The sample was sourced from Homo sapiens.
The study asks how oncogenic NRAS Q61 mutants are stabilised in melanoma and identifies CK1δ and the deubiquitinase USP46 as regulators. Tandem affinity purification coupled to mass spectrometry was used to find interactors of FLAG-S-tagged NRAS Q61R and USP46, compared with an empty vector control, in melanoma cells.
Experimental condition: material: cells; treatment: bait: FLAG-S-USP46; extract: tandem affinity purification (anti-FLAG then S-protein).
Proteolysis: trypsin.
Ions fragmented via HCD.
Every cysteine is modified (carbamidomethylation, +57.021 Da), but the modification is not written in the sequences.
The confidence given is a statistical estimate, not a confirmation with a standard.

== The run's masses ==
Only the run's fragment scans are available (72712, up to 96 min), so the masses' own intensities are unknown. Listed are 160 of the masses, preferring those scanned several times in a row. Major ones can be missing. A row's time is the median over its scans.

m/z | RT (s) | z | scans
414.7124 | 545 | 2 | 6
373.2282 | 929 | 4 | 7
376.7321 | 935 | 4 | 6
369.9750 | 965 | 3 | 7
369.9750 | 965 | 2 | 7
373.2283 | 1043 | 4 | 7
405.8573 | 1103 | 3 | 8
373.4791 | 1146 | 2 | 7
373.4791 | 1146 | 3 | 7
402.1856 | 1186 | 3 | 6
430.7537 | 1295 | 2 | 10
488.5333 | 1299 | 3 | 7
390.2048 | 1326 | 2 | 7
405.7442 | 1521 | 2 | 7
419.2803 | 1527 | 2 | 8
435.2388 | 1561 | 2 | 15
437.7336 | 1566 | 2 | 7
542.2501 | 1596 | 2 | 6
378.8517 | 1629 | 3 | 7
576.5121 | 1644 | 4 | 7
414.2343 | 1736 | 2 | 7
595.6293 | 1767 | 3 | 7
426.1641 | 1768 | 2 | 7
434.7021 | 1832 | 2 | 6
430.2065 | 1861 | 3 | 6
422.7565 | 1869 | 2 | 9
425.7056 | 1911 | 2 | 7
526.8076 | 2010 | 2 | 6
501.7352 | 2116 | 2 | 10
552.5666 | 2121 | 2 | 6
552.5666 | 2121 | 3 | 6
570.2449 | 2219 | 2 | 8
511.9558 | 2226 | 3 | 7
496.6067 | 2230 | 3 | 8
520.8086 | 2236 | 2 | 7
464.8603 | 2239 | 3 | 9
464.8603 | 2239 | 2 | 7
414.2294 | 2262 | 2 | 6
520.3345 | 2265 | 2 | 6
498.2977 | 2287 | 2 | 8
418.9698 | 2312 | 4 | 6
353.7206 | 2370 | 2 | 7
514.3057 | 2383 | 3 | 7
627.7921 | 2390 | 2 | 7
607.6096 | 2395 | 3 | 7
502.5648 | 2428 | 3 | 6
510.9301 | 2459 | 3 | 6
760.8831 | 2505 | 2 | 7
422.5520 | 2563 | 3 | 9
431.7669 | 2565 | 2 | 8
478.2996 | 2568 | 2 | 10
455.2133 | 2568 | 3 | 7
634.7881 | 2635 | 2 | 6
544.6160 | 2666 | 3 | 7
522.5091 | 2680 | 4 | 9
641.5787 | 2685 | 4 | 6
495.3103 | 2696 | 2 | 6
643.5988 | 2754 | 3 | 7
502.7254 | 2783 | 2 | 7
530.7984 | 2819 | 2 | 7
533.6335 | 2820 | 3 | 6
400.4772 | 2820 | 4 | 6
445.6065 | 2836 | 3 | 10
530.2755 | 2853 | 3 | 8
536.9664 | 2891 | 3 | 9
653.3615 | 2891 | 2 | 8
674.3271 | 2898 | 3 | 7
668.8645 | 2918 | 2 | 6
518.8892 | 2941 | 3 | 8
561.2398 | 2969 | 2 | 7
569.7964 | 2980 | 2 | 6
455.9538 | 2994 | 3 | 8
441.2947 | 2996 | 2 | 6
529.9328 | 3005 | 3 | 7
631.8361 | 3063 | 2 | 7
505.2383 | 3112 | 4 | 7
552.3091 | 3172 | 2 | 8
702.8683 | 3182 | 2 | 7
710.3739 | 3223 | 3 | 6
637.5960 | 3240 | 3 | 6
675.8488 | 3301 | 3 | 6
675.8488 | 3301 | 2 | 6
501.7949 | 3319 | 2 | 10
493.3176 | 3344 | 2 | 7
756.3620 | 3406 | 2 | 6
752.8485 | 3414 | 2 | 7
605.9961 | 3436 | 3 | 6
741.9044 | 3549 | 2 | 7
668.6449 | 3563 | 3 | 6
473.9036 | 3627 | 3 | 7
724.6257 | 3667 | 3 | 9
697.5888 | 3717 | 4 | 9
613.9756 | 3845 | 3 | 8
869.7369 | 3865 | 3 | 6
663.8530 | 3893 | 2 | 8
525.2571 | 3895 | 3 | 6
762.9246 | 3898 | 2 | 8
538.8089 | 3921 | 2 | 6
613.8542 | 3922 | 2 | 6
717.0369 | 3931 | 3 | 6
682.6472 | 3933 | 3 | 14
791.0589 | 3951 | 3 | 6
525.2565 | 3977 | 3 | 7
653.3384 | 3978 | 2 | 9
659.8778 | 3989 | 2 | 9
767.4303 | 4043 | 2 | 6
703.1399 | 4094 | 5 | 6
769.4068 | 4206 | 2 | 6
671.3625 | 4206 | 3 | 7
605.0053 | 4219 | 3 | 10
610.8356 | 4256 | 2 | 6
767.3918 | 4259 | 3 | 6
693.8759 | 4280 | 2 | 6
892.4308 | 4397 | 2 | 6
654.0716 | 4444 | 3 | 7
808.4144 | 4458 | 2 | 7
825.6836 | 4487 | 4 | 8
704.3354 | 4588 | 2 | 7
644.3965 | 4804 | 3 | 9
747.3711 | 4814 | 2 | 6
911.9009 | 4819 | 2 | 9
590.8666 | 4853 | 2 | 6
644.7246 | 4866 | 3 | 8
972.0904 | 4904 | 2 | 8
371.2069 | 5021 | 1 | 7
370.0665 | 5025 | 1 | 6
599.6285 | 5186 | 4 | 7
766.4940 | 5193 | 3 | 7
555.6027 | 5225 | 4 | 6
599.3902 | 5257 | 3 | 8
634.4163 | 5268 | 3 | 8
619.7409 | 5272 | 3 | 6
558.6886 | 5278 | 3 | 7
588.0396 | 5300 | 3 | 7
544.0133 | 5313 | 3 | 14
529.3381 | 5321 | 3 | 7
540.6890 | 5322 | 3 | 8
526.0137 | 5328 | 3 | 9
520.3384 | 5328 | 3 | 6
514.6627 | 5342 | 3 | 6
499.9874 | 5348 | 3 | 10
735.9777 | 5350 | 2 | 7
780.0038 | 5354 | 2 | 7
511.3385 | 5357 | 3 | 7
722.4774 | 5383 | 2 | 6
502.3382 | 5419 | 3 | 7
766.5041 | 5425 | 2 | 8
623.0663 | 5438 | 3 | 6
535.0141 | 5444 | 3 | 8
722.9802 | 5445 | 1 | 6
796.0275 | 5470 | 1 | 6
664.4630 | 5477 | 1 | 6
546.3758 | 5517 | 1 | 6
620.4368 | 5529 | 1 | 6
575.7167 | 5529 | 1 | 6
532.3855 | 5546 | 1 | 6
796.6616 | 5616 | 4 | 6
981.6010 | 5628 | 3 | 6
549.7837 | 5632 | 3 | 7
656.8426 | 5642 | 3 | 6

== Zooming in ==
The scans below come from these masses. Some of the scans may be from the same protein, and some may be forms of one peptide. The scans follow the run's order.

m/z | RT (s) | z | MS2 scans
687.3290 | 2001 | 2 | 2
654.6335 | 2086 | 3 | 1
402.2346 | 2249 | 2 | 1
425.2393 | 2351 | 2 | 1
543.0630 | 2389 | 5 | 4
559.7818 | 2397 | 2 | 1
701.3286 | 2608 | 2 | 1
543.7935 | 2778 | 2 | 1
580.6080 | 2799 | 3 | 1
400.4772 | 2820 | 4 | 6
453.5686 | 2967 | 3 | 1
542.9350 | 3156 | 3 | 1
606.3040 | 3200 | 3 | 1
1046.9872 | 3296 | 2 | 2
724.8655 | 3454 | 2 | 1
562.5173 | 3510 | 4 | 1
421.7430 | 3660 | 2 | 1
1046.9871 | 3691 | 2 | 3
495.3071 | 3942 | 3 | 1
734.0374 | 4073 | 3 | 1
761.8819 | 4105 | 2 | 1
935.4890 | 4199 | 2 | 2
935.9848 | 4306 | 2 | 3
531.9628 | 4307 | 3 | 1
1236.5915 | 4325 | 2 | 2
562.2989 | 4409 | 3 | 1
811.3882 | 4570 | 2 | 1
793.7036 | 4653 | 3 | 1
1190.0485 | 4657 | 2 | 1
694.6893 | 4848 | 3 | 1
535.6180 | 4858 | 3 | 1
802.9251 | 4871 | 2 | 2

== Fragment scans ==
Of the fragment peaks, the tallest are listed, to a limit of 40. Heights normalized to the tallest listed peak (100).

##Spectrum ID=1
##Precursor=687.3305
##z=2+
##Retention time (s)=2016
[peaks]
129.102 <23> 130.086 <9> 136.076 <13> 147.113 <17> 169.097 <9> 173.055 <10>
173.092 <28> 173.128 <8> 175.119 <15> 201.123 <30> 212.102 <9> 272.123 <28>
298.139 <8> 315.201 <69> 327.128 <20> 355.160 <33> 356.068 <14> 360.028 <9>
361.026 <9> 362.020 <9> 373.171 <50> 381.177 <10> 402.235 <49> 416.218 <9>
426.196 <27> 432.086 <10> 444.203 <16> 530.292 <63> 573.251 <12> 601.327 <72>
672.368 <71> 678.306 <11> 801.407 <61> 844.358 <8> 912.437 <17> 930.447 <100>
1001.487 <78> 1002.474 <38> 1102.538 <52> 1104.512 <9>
Annotated peaks:
129.102  y1-H2O+
130.086  y1-NH3+
147.113  y1+
169.097  internal-PA
173.055  b2+
173.092  internal-TA
201.123  y2-NH3+
272.123  b3+
315.201  y3+
355.160  b4-H2O+
373.171  b4+
402.235  y4+
426.196  b5-H2O+
444.203  b5+
530.292  y6+
573.251  b6+
601.327  y7+
672.368  y8+
801.407  y9+
844.358  b9+
912.437  y10-H2O+
930.447  y10+
1001.487  y11+
1102.538  y12+
Match: GDVTAEEAAGASPAK
Confidence: very strong

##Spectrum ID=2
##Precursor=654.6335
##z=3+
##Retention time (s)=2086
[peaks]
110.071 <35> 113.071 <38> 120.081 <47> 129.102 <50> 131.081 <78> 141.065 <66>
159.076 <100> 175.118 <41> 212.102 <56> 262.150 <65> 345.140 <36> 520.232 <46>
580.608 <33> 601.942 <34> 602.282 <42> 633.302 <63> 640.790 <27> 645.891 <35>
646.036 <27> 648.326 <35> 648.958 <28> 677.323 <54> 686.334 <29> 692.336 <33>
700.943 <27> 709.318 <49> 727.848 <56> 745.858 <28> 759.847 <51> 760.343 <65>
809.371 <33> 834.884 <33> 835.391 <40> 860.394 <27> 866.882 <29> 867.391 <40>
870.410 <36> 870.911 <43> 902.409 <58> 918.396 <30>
Annotated peaks:
110.071  immonium H
131.081  a2+
141.065  b2-H2O+
159.076  b2+
175.118  y1+
212.102  b3-H2O+
262.150  y2+
345.140  b4+
520.232  y4+
601.942  y15+++
602.282  y15+++ isotope
633.302  prec-CH4SO+++
640.790  y10++
648.326  y5+
648.958  prec-NH3+++
677.323  y11-CH4SO++
709.318  y11++
727.848  y12-CH4SO++
759.847  y12++
760.343  y12++ isotope
809.371  y13++
866.882  y14++
867.391  y14++ isotope
870.410  y15-CH4SO++
870.911  y15-CH4SO++ isotope
902.409  y15++
Match: GTADVTHDLQEM[Oxidation]KEESR
Confidence: very strong

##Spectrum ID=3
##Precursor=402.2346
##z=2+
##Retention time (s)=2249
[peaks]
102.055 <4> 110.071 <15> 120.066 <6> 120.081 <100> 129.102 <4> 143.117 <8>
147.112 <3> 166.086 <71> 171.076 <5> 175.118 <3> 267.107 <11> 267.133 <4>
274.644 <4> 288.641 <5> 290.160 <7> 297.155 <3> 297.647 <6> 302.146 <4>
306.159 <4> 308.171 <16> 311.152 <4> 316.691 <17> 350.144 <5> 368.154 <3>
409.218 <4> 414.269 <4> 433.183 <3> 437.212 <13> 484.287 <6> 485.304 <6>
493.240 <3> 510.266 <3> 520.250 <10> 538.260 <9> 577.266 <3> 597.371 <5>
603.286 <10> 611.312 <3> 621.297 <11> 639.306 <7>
Annotated peaks:
102.055  y1-H2O+
120.066  y1+
484.287  b4+
597.371  b5+
Match: VRVELST
Confidence: weak

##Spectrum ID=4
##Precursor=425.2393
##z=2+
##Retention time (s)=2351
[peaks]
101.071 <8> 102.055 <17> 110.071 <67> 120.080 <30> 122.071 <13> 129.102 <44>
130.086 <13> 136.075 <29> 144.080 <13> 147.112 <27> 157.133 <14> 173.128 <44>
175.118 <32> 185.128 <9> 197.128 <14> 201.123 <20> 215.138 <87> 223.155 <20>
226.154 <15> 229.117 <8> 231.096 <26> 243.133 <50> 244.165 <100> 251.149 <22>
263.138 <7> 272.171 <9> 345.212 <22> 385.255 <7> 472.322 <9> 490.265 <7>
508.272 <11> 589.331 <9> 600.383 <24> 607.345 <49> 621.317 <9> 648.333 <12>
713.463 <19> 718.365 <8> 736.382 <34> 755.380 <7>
Annotated peaks:
102.055  immonium E
129.102  y1-H2O+
130.086  y1-NH3+
136.075  immonium Y
147.112  y1+
201.123  internal-EV-CO
215.138  a2+
226.154  y2-H2O+
229.117  internal-EV
243.133  b2+
244.165  y2+
263.138  internal-VY
345.212  y3+
490.265  y4-H2O+
508.272  y4+
589.331  y5-H2O+
607.345  y5+
736.382  y6+
Match: LEVYTPK
Confidence: very strong

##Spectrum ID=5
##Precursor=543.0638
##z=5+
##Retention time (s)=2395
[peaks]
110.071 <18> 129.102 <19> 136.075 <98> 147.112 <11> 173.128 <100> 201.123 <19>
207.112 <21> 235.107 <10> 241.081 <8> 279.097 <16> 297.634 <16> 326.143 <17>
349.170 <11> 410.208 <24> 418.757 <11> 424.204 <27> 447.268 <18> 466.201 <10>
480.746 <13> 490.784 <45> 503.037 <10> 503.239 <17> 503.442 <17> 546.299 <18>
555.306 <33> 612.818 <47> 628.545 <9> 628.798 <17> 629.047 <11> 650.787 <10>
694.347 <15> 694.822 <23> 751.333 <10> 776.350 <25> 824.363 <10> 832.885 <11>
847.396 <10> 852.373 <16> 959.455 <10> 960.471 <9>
Annotated peaks:
110.071  immonium H
129.102  y1-H2O+
136.075  immonium Y
147.112  y1+
173.128  a2+
201.123  b2+
235.107  y4-NH3++
349.170  y3+
466.201  internal-PSGSH
503.037  y24^5
503.239  y24^5 isotope
503.442  y24^5 2nd isotope
650.787  y12-NH3++
694.822  y13++
776.350  y14++
824.363  y8+
832.885  y15++
959.455  y18++
Match: SLPSGSHQGPVIYAQLDHSGGHHSDK
Confidence: strong

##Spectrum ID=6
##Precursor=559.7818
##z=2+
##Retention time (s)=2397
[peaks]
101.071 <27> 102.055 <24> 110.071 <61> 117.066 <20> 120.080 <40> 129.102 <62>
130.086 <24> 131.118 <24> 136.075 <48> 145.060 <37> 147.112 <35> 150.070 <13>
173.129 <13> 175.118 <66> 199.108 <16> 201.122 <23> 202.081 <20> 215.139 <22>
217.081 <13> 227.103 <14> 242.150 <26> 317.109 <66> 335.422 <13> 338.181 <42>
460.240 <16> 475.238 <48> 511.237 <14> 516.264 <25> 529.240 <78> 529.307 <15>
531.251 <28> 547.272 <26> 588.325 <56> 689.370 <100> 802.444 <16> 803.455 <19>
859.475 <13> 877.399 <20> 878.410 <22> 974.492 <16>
Annotated peaks:
110.071  immonium H
117.066  a2+
136.075  immonium Y
145.060  b2+
175.118  y1+
202.081  b3+
215.139  internal-LT
317.109  b4+
338.181  y2+
475.238  y3+
516.264  y9++
588.325  y4+
689.370  y5+
802.444  y6+
974.492  y8+
Match: SGGDLTLHYR
Confidence: very strong

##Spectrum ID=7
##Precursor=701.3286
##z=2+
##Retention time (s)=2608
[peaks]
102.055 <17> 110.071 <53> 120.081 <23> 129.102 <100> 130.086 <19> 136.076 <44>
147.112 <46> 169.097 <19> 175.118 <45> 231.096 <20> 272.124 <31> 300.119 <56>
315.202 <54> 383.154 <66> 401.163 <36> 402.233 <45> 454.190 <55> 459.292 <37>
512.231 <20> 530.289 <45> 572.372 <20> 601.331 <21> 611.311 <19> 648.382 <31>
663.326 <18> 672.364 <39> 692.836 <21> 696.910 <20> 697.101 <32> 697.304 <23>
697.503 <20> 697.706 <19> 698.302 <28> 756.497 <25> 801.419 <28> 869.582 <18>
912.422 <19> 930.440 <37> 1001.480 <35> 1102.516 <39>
Compared with scan 1, this peptide measures about 28.00 Da heavier. The peaks in common include that scan's y4+, y6+, y7+, y8+, y9+, y10+, y11+ and y12+. Moved by the same mass: scan 1's b3+ to 300.119, b4+ to 401.163.
Annotated peaks:
102.055  immonium E
129.102  y1-H2O+
130.086  y1-NH3+
147.112  y1+
169.097  internal-PA
272.124  a3+
300.119  b3+
315.202  y3+
383.154  b4-H2O+
401.163  b4+
402.233  y4+
454.190  b5-H2O+
530.289  y6+
601.331  y7+
672.364  y8+
801.419  y9+
930.440  y10+
1001.480  y11+
1102.516  y12+
Match: [Formyl]-GDVTAEEAAGASPAK
Confidence: strong

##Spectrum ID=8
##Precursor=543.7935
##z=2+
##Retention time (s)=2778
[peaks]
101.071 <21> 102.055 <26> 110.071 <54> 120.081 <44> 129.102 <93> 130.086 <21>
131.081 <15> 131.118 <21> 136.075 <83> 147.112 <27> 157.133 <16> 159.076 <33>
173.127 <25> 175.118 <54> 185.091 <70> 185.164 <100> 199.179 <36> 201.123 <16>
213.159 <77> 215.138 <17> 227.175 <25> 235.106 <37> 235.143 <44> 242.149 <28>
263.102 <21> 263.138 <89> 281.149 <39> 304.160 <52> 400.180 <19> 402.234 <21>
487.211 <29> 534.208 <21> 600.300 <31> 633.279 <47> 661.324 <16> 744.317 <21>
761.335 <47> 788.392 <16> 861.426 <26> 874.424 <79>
Annotated peaks:
101.071  immonium Q
102.055  immonium E
175.118  y1+
185.164  a2+
213.159  b2+
304.160  y2+
534.208  y4+
633.279  y5+
744.317  y6-NH3+
761.335  y6+
874.424  y7+
Match: VLLQVDDER
Confidence: very strong

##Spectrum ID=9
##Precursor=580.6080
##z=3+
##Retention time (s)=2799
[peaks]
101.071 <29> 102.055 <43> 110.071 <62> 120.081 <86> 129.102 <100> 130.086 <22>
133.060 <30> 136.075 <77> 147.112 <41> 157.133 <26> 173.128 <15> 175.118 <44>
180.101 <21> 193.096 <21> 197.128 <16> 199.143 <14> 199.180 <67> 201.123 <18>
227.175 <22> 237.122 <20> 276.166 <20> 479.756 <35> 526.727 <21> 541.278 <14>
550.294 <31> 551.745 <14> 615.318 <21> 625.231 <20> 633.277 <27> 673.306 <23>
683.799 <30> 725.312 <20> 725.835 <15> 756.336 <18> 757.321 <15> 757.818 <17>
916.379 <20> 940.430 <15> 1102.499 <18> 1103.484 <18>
Annotated peaks:
101.071  immonium Q
102.055  immonium E
110.071  immonium H
136.075  immonium Y
175.118  y1+
199.180  a2+
227.175  b2+
276.166  y2+
551.745  y9++
633.277  y10++
673.306  y5+
683.799  y11++
757.321  y12++
757.818  y12++ isotope
916.379  y7+
1102.499  y9+
Match: ILM[Oxidation]TYSVQDHMETR
Confidence: very strong

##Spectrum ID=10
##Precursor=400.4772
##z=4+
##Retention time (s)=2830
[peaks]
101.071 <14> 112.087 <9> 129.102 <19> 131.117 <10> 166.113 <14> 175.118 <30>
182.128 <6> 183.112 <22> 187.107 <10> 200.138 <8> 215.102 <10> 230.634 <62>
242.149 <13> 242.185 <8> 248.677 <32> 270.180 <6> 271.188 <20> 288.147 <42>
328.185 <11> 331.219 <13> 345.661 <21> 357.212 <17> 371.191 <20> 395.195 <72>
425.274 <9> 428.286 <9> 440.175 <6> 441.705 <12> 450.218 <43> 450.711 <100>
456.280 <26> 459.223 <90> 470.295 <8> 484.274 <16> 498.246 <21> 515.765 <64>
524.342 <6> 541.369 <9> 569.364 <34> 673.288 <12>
Annotated peaks:
101.071  immonium Q
112.087  immonium R-NH3
166.113  y2++
175.118  y1+
187.107  internal-DV-CO
215.102  internal-DV
230.634  y3++
242.149  internal-LQ
242.185  b2+
288.147  y4++
328.185  internal-DVL
331.219  y2+
345.661  y5++
357.212  b3+
395.195  y6++
428.286  a4+
450.218  y7-H2O++
450.711  y7-NH3++
456.280  b4+
459.223  y7++
515.765  y8++
541.369  a5+
569.364  b5+
673.288  y5-NH3+
Match: LKDVLLQVDDERR
Confidence: very strong

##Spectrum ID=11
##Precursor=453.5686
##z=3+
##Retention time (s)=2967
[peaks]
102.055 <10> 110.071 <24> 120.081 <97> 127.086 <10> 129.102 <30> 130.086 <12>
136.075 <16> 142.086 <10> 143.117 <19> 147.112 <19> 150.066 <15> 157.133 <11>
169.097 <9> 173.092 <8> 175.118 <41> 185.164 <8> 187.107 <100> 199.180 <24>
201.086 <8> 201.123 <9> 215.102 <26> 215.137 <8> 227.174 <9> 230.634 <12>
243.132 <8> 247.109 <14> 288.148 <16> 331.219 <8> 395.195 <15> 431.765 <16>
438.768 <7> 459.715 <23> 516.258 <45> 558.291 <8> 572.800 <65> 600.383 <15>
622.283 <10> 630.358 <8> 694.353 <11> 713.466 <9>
Compared with scan 10, this peptide measures about 240.20 Da lighter. Shared peaks include scan 10's y1+, y2+, y3++, y4++ and y6++.
Annotated peaks:
102.055  immonium E
175.118  y1+
187.107  a2+
199.180  internal-LL-CO
215.102  b2+
215.137  internal-LQ[Deamidated]-CO
227.174  internal-LL
230.634  y3++
243.132  internal-LQ[Deamidated]
288.148  y4++
331.219  y2+
395.195  y6++
459.715  y7++
516.258  y8++
572.800  y9++
Match: DVLLQ[Deamidated]VDDERR
Confidence: very strong

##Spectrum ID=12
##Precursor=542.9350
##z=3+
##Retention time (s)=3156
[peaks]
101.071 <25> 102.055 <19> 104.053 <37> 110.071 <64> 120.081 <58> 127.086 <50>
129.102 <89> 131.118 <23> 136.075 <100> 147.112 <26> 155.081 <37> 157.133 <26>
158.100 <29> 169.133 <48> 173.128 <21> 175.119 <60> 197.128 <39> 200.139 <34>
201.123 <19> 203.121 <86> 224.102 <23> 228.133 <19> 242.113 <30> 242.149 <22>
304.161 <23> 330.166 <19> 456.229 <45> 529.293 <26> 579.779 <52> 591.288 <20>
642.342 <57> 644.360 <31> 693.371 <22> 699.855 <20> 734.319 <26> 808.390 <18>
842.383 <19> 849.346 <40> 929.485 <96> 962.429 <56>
Annotated peaks:
110.071  immonium H
127.086  a2+
136.075  immonium Y
155.081  b2+
175.119  y1+
224.102  b3-H2O+
242.113  b3+
456.229  y4+
579.779  y10++
734.319  y6+
849.346  y7+
962.429  y8+
Match: GPSLNPVLDYDHGSR
Confidence: very strong

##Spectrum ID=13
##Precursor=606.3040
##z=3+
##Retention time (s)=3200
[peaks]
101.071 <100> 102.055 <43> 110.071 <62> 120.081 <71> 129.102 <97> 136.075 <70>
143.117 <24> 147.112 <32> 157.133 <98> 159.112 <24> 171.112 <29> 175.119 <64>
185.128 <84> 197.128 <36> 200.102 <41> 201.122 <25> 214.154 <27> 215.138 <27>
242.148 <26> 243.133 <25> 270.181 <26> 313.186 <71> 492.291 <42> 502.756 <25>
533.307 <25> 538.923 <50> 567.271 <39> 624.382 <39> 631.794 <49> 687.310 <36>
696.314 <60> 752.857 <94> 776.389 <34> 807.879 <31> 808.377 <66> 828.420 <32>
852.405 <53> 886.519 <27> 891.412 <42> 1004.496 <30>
Annotated peaks:
101.071  immonium Q
102.055  immonium E
157.133  a2+
175.119  y1+
185.128  b2+
200.102  internal-AQ
214.154  internal-QL-CO
215.138  internal-LE-CO
242.148  internal-QL
243.133  internal-LE
313.186  b3+
502.756  y8++
533.307  y4+
567.271  y9++
631.794  y10++
687.310  y11-H2O++
696.314  y11++
752.857  y12++
776.389  y6+
807.879  y13-H2O++
808.377  y13-NH3++
852.405  y14++
891.412  y7+
1004.496  y8+
Match: IAQLEEQ[Deamidated]LDNETKER
Confidence: very strong

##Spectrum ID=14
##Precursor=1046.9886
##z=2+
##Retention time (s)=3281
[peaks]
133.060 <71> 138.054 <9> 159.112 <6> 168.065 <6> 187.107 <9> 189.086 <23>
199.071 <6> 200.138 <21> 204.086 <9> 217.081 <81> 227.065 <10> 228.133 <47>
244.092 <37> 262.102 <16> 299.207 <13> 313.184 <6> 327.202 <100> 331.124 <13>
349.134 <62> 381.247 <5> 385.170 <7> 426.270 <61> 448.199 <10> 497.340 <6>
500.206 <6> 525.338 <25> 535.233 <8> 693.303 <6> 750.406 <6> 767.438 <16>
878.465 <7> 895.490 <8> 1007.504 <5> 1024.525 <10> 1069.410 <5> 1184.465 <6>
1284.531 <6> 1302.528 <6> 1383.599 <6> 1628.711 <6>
Annotated peaks:
133.060  y1+
159.112  internal-SV-CO
187.107  internal-SV
189.086  internal-TS
199.071  internal-ES-H2O
200.138  a2+
217.081  internal-ES
228.133  b2+
244.092  y2-H2O+
262.102  y2+
299.207  a3+
313.184  internal-VVN
327.202  b3+
331.124  y3-H2O+
349.134  y3+
426.270  b4+
448.199  y4+
497.340  a5+
500.206  internal-NQQE
525.338  b5+
535.233  y5+
693.303  y7+
750.406  b7-NH3+
767.438  b7+
878.465  b8-NH3+
895.490  b8+
1007.504  b9-NH3+
Match: NLVVVNQQESSDSGTSVSEN
Confidence: very strong

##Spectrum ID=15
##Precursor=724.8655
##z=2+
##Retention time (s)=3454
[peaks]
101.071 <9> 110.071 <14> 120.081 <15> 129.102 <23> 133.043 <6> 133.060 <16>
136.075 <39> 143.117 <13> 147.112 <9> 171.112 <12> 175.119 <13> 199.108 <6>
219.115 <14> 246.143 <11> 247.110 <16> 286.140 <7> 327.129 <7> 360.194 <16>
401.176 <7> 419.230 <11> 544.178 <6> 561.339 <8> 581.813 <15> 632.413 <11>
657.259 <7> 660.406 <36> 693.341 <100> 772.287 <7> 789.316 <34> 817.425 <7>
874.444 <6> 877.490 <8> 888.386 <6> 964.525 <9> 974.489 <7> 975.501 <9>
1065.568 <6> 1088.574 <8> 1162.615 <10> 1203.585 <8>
Annotated peaks:
120.081  immonium F
133.043  immonium C(cam)
133.060  y1+
246.143  y2+
327.129  internal-PND
419.230  internal-TAFV
544.178  internal-PNDGC
561.339  b5+
632.413  a6+
660.406  b6+
772.287  y7-NH3+
789.316  y7+
888.386  y8+
1203.585  b11+
Match: KITAFVPNDGCLN
Confidence: moderate

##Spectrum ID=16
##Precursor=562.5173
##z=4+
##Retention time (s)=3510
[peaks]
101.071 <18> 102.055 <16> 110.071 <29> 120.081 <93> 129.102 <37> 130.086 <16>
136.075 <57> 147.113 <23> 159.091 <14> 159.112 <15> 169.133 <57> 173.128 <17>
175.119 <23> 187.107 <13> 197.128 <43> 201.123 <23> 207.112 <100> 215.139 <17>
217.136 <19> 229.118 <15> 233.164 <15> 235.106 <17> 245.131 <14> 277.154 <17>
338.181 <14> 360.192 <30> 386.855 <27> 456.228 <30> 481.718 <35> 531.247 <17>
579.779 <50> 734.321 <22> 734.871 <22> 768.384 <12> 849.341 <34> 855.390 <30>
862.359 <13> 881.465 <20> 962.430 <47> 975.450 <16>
Compared with scan 12, this peptide measures about 620.26 Da heavier. Recurring here: scan 12's y1+, y4+, y6+, y7+, y8+ and y10++. Moved by the same mass: scan 12's b3+ to 862.359 (b8+ here).
Annotated peaks:
110.071  immonium H
120.081  immonium F
136.075  immonium Y
169.133  internal-PV-CO
173.128  internal-SL-CO
175.119  y1+
197.128  internal-PV
201.123  internal-SL
207.112  a2+
229.118  internal-LD
235.106  b2+
386.855  y10+++
456.228  y4+
481.718  y8++
531.247  y9++
579.779  y10++
734.321  y6+
849.341  y7+
862.359  b8+
962.430  y8+
975.450  b9+
Match: SFDDRGPSLNPVLDYDHGSR
Confidence: very strong

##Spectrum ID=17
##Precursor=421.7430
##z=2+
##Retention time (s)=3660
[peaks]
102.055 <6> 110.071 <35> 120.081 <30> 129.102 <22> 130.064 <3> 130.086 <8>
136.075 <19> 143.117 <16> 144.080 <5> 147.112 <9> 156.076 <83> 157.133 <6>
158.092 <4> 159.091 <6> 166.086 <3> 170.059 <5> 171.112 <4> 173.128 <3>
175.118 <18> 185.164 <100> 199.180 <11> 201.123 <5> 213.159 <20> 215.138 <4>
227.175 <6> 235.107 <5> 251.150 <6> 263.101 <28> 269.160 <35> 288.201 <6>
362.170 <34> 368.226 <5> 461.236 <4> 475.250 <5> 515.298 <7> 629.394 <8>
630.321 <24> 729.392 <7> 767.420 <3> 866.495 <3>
Annotated peaks:
110.071  immonium H
120.081  immonium F
156.076  y1+
185.164  a2+
213.159  b2+
235.107  internal-DF-CO
251.150  y2-H2O+
263.101  internal-DF
269.160  y2+
362.170  internal-VDF
368.226  y3+
461.236  internal-VDFV
475.250  b4+
515.298  y4+
630.321  y5+
729.392  y6+
Match: LVDFVIH
Confidence: very strong

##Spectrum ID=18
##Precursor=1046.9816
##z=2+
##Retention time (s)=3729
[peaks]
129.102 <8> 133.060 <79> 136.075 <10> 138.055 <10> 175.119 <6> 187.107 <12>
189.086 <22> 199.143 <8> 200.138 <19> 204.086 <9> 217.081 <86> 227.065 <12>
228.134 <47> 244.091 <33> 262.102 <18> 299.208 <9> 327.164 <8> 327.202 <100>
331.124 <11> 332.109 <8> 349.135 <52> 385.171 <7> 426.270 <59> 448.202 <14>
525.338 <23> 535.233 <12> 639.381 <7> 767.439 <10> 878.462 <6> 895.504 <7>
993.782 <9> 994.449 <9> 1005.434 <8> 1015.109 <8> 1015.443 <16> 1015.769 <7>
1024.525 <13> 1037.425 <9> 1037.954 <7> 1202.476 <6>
Same precursor as scan 14, but 7 min later. Recurring here: that scan's b5+, b7+, b8+, y1+, y2+, y3+, y4+ and y5+.
Annotated peaks:
133.060  y1+
187.107  internal-SV
189.086  internal-TS
199.143  internal-VV
200.138  a2+
217.081  internal-ES
228.134  b2+
244.091  y2-H2O+
262.102  y2+
299.208  a3+
327.202  b3+
331.124  y3-H2O+
332.109  y3-NH3+
349.135  y3+
426.270  b4+
448.202  y4+
525.338  b5+
535.233  y5+
639.381  b6+
767.439  b7+
895.504  b8+
Match: NLVVVNQQESSDSGTSVSEN
Confidence: very strong

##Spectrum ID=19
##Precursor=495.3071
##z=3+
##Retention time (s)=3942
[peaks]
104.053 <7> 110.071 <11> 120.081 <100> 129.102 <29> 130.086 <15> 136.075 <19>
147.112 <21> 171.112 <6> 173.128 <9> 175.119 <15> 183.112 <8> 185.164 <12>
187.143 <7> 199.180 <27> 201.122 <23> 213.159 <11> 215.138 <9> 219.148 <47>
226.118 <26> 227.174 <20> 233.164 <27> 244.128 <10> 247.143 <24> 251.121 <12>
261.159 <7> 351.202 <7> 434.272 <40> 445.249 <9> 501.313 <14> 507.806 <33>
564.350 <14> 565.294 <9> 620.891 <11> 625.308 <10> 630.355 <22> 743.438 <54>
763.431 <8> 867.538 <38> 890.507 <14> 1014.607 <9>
Annotated peaks:
120.081  immonium F
129.102  y1-H2O+
130.086  y1-NH3+
147.112  y1+
171.112  internal-GL
185.164  internal-VL-CO
187.143  y3++
199.180  internal-LL-CO
213.159  internal-VL
226.118  b3-H2O+
227.174  internal-LL
233.164  internal-LF-CO
244.128  b3+
261.159  internal-LF
434.272  y8++
507.806  y9++
564.350  y10++
620.891  y11++
867.538  y8+
1014.607  y9+
Match: GSVLLFPSRPGLLK
Confidence: strong

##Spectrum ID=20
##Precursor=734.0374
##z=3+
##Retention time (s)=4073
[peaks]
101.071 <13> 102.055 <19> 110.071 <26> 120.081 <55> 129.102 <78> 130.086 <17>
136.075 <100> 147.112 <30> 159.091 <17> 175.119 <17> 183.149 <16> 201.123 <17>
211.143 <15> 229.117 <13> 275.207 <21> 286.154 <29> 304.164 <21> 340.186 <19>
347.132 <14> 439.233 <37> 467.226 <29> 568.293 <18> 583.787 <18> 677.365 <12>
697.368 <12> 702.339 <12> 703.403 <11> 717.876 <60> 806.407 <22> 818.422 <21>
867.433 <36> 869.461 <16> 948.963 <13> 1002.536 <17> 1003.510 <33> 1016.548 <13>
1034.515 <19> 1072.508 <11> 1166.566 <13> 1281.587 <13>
Annotated peaks:
101.071  immonium Q
102.055  immonium E
110.071  immonium H
120.081  immonium F
136.075  immonium Y
175.119  y1+
717.876  y14++
806.407  y8+
1002.536  y10+
Match: GNGYFQVPPHTPVIFGEAGGR
Confidence: weak

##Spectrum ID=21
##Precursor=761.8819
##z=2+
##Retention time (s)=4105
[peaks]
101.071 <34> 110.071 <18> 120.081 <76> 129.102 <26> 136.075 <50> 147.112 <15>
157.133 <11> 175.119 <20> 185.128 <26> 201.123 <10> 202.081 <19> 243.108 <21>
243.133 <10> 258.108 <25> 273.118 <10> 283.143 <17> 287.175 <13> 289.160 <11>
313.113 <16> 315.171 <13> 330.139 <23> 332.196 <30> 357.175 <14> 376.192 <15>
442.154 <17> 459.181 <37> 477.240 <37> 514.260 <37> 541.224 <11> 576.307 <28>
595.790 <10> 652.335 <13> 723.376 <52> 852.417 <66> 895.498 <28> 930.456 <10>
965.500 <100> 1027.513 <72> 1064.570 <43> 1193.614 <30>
Annotated peaks:
101.071  immonium Q
120.081  immonium F
175.119  y1+
201.123  internal-VT
202.081  b2+
243.108  internal-NQ
243.133  internal-LE
258.108  internal-QE
289.160  y3+
313.113  b3-NH3+
330.139  b3+
357.175  internal-QEV
376.192  y4+
442.154  b4-NH3+
459.181  b4+
477.240  y5+
541.224  b5-NH3+
576.307  y6+
652.335  y12-H2O++
723.376  y7+
852.417  y8+
965.500  y9+
1064.570  y10+
1193.614  y11+
Match: SNQEVLEFVTSGGR
Confidence: very strong

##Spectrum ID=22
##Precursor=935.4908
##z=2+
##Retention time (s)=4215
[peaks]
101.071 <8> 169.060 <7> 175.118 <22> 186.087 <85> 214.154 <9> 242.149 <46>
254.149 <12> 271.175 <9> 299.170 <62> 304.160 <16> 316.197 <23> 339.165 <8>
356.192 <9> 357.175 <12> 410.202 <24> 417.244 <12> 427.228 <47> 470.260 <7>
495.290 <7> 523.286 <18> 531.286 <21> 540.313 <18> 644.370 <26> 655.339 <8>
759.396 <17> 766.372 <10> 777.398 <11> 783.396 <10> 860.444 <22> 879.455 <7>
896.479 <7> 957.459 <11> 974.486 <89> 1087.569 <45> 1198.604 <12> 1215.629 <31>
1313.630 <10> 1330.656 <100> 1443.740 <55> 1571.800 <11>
Annotated peaks:
101.071  immonium Q
169.060  b2-NH3+
175.118  y1+
186.087  b2+
214.154  internal-LQ-CO
242.149  internal-LQ
271.175  a3+
299.170  b3+
304.160  y2+
356.192  internal-NLQ
357.175  internal-QID
410.202  b4-NH3+
417.244  y3+
427.228  b4+
470.260  internal-LQID
523.286  b5-NH3+
531.286  y4+
540.313  b5+
644.370  y5+
655.339  b6+
759.396  y6+
766.372  b7-NH3+
777.398  y13-H2O++
783.396  b7+
860.444  y7+
879.455  b8-NH3+
896.479  b8+
957.459  y8-NH3+
974.486  y8+
1087.569  y9+
1198.604  y10-NH3+
1215.629  y10+
1313.630  y11-NH3+
1330.656  y11+
1443.740  y12+
1571.800  y13+
Match: ANLQIDQINTDLNLER
Confidence: very strong

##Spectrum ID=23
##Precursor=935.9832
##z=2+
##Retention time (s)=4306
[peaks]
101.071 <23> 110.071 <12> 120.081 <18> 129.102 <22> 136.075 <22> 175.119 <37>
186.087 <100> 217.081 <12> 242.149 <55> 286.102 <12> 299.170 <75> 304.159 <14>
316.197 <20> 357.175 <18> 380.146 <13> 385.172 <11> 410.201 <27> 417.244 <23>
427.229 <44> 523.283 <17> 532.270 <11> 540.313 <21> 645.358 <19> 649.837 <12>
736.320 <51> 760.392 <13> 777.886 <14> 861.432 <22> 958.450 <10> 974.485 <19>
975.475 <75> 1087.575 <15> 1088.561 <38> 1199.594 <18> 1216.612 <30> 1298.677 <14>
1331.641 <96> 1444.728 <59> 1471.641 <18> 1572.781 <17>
Against scan 22, the neutral mass is about 0.98 Da heavier. Recurring here: scan 22's b2+, b3+, b4+, b5+, y1+, y2+ and y3+. Moved by the same mass: that scan's y4+ to 532.270, y5+ to 645.358, y7+ to 861.432, y8+ to 975.475, y9+ to 1088.561.
Annotated peaks:
101.071  immonium Q
175.119  y1+
186.087  b2+
217.081  internal-TD
242.149  internal-LQ
299.170  b3+
304.159  y2+
357.175  internal-QID
410.201  b4-NH3+
417.244  y3+
427.229  b4+
523.283  b5-NH3+
532.270  y4+
540.313  b5+
645.358  y5+
777.886  y13-H2O++
861.432  y7+
958.450  y8-NH3+
975.475  y8+
1088.561  y9+
1199.594  y10-NH3+
1216.612  y10+
1331.641  y11+
1444.728  y12+
1572.781  y13+
Match: ANLQIDQINTDLN[Deamidated]LER
Confidence: very strong

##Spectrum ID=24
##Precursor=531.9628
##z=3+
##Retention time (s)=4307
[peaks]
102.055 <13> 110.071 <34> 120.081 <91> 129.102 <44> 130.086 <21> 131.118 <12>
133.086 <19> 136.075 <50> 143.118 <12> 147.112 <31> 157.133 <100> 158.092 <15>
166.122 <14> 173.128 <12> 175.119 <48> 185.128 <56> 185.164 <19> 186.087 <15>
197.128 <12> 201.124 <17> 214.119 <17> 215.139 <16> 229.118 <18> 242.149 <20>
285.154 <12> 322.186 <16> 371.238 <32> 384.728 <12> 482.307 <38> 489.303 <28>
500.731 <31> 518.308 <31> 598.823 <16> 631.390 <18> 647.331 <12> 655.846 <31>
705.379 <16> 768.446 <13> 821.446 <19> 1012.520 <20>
Annotated peaks:
102.055  immonium E
110.071  immonium H
120.081  immonium F
157.133  a2+
158.092  y1-NH3+
175.119  y1+
185.128  b2+
186.087  internal-NA
197.128  internal-PV
201.124  internal-LD-CO
214.119  internal-VN
229.118  internal-LD
285.154  internal-VNA
371.238  y3+
384.728  y6++
518.308  y4+
598.823  y10++
631.390  y5+
647.331  y11-NH3++
655.846  y11++
705.379  y12++
768.446  y6+
1012.520  y8+
Match: ALVNALDEHLFPVR
Confidence: very strong

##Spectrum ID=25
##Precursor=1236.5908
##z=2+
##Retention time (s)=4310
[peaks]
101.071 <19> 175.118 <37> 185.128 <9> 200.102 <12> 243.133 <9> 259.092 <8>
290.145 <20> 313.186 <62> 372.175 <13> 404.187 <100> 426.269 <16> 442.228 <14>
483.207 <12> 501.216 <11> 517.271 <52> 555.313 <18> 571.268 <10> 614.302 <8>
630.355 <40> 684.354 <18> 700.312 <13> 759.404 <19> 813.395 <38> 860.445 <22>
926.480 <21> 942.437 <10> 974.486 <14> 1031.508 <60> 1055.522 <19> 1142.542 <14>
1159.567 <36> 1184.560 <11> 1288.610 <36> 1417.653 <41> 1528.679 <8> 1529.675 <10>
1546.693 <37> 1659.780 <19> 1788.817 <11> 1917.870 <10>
Annotated peaks:
101.071  immonium Q
175.118  y1+
185.128  b2+
200.102  internal-AQ
243.133  internal-LE
259.092  internal-EE
290.145  y2+
313.186  b3+
372.175  internal-LEE
404.187  y3+
426.269  b4+
442.228  internal-AQLE
501.216  internal-LEEE
517.271  y4+
555.313  b5+
630.355  y5+
684.354  b6+
759.404  y6+
813.395  b7+
860.445  y7+
926.480  b8+
974.486  y8+
1031.508  y9+
1055.522  b9+
1142.542  y10-NH3+
1159.567  y10+
1184.560  b10+
1288.610  y11+
1417.653  y12+
1528.679  y13-H2O+
1529.675  y13-NH3+
1546.693  y13+
1659.780  y14+
1788.817  y15+
1917.870  y16+
Match: IAQLEEELEEEQGNTELINDR
Confidence: very strong

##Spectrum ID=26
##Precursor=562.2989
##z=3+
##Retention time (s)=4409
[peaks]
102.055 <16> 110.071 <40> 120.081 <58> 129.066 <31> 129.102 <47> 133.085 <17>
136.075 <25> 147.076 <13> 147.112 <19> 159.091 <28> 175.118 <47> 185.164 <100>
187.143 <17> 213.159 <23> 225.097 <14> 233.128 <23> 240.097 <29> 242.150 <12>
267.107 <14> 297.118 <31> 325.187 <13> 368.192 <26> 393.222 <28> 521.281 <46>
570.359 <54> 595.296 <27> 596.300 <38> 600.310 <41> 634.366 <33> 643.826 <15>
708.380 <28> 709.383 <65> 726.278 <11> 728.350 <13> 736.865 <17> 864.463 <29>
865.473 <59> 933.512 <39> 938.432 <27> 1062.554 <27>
Annotated peaks:
102.055  immonium E
110.071  immonium H
120.081  immonium F
159.091  immonium W
175.118  y1+
185.164  a2+
213.159  b2+
225.097  internal-SH
242.150  internal-LQ
267.107  internal-HE
393.222  y3+
521.281  y4+
600.310  y10++
634.366  y5+
643.826  y11++
728.350  y12-NH3++
736.865  y12++
933.512  y8+
938.432  b8+
1062.554  y9+
Match: LVWSHEGEILQAFR
Confidence: very strong

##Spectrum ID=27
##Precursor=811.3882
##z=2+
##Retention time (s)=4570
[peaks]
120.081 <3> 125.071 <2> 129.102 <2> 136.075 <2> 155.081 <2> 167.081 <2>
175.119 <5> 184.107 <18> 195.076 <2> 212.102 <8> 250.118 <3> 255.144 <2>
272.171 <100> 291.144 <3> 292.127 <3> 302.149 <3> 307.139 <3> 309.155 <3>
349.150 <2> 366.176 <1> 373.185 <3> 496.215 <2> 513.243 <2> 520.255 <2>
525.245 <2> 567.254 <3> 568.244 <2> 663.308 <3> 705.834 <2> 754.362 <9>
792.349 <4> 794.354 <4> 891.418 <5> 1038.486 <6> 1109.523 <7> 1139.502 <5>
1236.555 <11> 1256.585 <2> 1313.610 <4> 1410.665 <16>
Annotated peaks:
120.081  immonium F
155.081  internal-PG
175.119  y1+
184.107  a2+
195.076  b2-NH3+
212.102  b2+
255.144  y2-NH3+
272.171  y2+
291.144  b3-H2O+
292.127  b3-NH3+
302.149  internal-PGF
309.155  b3+
349.150  b4-NH3+
366.176  b4+
373.185  internal-PGFA
496.215  b5-NH3+
513.243  b5+
520.255  internal-PGFAF
567.254  b6-NH3+
663.308  y5+
705.834  y12++
754.362  y13++
792.349  y6+
891.418  y7+
1038.486  y8+
1109.523  y9+
1256.585  y10+
1313.610  y11+
1410.665  y12+
Match: NPPGFAFVEFEDPR
Confidence: very strong

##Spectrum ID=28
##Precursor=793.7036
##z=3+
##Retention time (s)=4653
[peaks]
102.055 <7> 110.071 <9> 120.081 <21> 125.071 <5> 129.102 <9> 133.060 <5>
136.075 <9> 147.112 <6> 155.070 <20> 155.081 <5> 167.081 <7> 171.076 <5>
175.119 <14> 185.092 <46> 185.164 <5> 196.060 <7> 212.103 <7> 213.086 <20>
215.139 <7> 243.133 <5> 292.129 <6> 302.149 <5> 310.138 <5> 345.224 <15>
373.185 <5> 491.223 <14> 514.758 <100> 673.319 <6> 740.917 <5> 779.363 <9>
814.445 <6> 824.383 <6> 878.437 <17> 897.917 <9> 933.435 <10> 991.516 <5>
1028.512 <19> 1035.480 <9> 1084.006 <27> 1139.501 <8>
Annotated peaks:
102.055  immonium E
120.081  immonium F
155.081  internal-PG
175.119  y1+
185.092  a2+
196.060  b2-NH3+
213.086  b2+
292.129  b3-H2O+
302.149  internal-PGF
310.138  b3+
345.224  y3+
373.185  internal-PGFA
514.758  y9++
824.383  y14++
897.917  y15++
933.435  y16++
1028.512  y9+
1035.480  y18++
1084.006  y19++
Match: N[Deamidated]PPGFAFVEFEDPRDAEDAVR
Confidence: moderate
Alternative assignments: NPPGFAFVEFEDPRDAEDAVR with an M+1 precursor (very weak)
A deamidated peptide is hard to tell from a heavier isotope of the unmodified one.

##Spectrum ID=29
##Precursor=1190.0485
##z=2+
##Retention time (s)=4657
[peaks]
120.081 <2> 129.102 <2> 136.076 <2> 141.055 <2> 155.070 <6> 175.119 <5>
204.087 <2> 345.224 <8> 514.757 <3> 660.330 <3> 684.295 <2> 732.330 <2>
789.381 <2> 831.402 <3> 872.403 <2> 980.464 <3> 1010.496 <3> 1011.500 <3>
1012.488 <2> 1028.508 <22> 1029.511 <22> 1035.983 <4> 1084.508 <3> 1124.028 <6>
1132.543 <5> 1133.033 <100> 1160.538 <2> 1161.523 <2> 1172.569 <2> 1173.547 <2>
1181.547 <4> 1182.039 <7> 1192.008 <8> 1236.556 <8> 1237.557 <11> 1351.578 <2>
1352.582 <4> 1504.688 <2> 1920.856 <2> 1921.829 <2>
Annotated peaks:
120.081  immonium F
175.119  y1+
345.224  y3+
660.330  y6+
684.295  internal-PRDAED
732.330  b7+
831.402  b8+
1010.496  y9-H2O+
1011.500  y9-H2O+ isotope
1028.508  y9+
1029.511  y9+ isotope
1124.028  y20-NH3++
1236.556  b11+
1237.557  b11+ isotope
1351.578  b12+
Match: N[Deamidated]PPGFAFVEFEDPRDAEDAVR
Confidence: weak

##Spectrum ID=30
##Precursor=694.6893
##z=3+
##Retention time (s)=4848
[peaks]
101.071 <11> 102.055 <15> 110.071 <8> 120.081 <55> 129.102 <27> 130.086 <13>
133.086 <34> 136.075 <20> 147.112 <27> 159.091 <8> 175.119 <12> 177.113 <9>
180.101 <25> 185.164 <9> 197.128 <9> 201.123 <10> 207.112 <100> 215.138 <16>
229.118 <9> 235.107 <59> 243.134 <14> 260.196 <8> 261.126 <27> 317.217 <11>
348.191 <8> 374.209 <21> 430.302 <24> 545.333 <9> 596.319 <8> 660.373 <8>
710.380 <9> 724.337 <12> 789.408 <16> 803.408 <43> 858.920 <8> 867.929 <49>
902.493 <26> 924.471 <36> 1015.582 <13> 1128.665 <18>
Annotated peaks:
102.055  immonium E
120.081  immonium F
129.102  y1-H2O+
130.086  y1-NH3+
147.112  y1+
201.123  internal-LD-CO
207.112  a2+
215.138  internal-IE-CO
229.118  internal-LD
235.107  b2+
243.134  internal-IE
260.196  y2+
317.217  y3+
348.191  b3+
430.302  y4+
545.333  y5+
596.319  y10++
710.380  y12++
803.408  y14++
858.920  y15-H2O++
867.929  y15++
902.493  y8-H2O+
924.471  y16++
Match: SFIEGELDDRFLDDLGLK
Confidence: very strong

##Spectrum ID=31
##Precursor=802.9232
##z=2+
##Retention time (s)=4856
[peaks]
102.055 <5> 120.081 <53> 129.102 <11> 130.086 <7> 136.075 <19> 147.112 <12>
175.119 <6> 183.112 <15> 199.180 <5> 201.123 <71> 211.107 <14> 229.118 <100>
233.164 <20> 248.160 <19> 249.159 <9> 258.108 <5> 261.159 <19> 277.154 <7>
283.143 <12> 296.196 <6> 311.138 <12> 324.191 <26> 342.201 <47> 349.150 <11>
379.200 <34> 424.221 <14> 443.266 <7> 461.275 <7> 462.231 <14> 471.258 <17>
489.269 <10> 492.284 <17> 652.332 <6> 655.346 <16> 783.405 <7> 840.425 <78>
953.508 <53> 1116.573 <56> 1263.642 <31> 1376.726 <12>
Annotated peaks:
102.055  a1+
120.081  immonium F
129.102  y1-H2O+
130.086  y1-NH3+
136.075  immonium Y
147.112  y1+
201.123  a2+
211.107  b2-H2O+
229.118  b2+
233.164  internal-LF-CO
248.160  y2+
249.159  internal-YL-CO
261.159  internal-LF
277.154  internal-YL
283.143  internal-FY-CO
311.138  internal-FY
324.191  b3-H2O+
342.201  b3+
349.150  internal-GQY
379.200  y3+
424.221  internal-LFY
461.275  a4+
462.231  internal-YLGQ
471.258  b4-H2O+
489.269  b4+
492.284  y4+
652.332  b5+
655.346  y5+
783.405  y6+
840.425  y7+
953.508  y8+
1116.573  y9+
1263.642  y10+
1376.726  y11+
Match: EVLFYLGQYIMTK
Confidence: very strong

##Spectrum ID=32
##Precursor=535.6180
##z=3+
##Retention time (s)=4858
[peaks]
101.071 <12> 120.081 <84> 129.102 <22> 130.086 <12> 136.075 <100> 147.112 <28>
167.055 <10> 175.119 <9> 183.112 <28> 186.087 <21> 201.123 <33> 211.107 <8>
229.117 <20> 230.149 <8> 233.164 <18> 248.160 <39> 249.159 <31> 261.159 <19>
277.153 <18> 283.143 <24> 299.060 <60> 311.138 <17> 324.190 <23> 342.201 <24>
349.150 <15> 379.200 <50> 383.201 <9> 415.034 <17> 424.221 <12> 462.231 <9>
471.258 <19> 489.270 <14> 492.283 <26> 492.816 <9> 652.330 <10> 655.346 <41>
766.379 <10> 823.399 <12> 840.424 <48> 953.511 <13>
The same neutral mass as scan 31, in a different charge state and at about the same time. Shared peaks include scan 31's b5+, y1+, y2+, y3+, y4+, y5+, y7+ and y8+.
Annotated peaks:
101.071  immonium Q
120.081  immonium F
129.102  y1-H2O+
130.086  y1-NH3+
136.075  immonium Y
147.112  y1+
186.087  internal-GQ
201.123  a2+
211.107  b2-H2O+
229.117  b2+
230.149  y2-H2O+
233.164  internal-LF-CO
248.160  y2+
249.159  internal-YL-CO
261.159  internal-LF
277.153  internal-YL
283.143  internal-FY-CO
311.138  internal-FY
324.190  b3-H2O+
342.201  b3+
349.150  internal-GQY
379.200  y3+
383.201  y6-H2O++
424.221  internal-LFY
462.231  internal-YLGQ
471.258  b4-H2O+
489.270  b4+
492.283  y4+
652.330  b5+
655.346  y5+
766.379  y6-NH3+
823.399  y7-NH3+
840.424  y7+
953.511  y8+
Match: EVLFYLGQYIMTK
Confidence: very strong

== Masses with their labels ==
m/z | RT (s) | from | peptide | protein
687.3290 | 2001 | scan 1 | GDVTAEEAAGASPAK | MARCKSL1
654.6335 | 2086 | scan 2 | GTADVTHDLQEM[Oxidation]KEESR | SLC2A1
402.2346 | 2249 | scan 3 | VRVELST (uncertain) | SRSF7, if the peptide is right
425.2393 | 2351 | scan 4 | LEVYTPK | MPZL1
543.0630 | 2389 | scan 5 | SLPSGSHQGPVIYAQLDHSGGHHSDK | MPZL1
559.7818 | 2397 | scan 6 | SGGDLTLHYR | WDR48
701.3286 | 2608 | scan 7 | [Formyl]-GDVTAEEAAGASPAK | MARCKSL1
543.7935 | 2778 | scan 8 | VLLQVDDER | MYH9
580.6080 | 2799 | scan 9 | ILM[Oxidation]TYSVQDHMETR | BAZ1B
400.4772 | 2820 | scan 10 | LKDVLLQVDDERR | MYH9
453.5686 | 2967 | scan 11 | DVLLQ[Deamidated]VDDERR | MYH9
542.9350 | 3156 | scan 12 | GPSLNPVLDYDHGSR | MATR3
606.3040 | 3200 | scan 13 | IAQLEEQ[Deamidated]LDNETKER | MYH9
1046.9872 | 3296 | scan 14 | NLVVVNQQESSDSGTSVSEN | MDM2
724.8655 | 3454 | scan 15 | KITAFVPNDGCLN (uncertain) | RPS23, if the peptide is right
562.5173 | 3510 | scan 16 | SFDDRGPSLNPVLDYDHGSR | MATR3
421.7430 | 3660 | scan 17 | LVDFVIH | ARPC4
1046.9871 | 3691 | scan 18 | NLVVVNQQESSDSGTSVSEN | MDM2
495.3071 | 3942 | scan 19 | GSVLLFPSRPGLLK | WDR6
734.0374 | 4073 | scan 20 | GNGYFQVPPHTPVIFGEAGGR (uncertain) | WDR48, if the peptide is right
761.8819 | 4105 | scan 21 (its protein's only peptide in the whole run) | SNQEVLEFVTSGGR | ALK (rests on one peptide)
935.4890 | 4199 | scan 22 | ANLQIDQINTDLNLER | MYH9
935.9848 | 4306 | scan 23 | ANLQIDQINTDLN[Deamidated]LER | MYH9
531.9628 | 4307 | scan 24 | ALVNALDEHLFPVR | DOCK7
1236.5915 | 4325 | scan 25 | IAQLEEELEEEQGNTELINDR | MYH9
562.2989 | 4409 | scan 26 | LVWSHEGEILQAFR | WDR6
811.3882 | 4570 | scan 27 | NPPGFAFVEFEDPR | SRSF7 (or a close relative)
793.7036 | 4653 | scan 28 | N[Deamidated]PPGFAFVEFEDPRDAEDAVR (uncertain) | SRSF7
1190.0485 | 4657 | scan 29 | N[Deamidated]PPGFAFVEFEDPRDAEDAVR (only a guess) | SRSF7, if the peptide is right
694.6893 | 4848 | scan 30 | SFIEGELDDRFLDDLGLK | DSG2
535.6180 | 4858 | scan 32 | EVLFYLGQYIMTK | MDM2
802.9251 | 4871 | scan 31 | EVLFYLGQYIMTK | MDM2

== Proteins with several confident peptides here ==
- Scans 4 and 5: 2 peptides of Myelin protein zero-like protein 1 (MPZL1, O95297). These scans cover residues 38-44 and 229-254 of its 269 residues.
- Scans 8, 10, 11, 13, 22, 23 and 25: 6 peptides of Myosin-9 (MYH9, P35579). These scans cover residues 1731-1751, 1755-1770, 1816-1830 and 1844-1856 of its 1960 residues.
- Scans 12 and 16: 2 peptides of Matrin-3 (MATR3, P43243). These scans cover residues 188-207 of its 847 residues.
- Scans 14, 18, 31 and 32: 2 peptides of E3 ubiquitin-protein ligase Mdm2 (MDM2, Q00987). These scans cover residues 52-64 and 106-125 of its 491 residues.
- Scans 19 and 26: 2 peptides of tRNA (34-2'-O)-methyltransferase regulator WDR6 (WDR6, Q9NNW5). These scans cover residues 281-294 and 513-526 of its 1121 residues.
- Scans 27 and 28: 2 peptides of Serine/arginine-rich splicing factor 7 (SRSF7, Q16629). These scans cover residues 45-65 of its 238 residues. 1 of the peptides could also come from a close relative. Scans 3 and 29 may belong here too.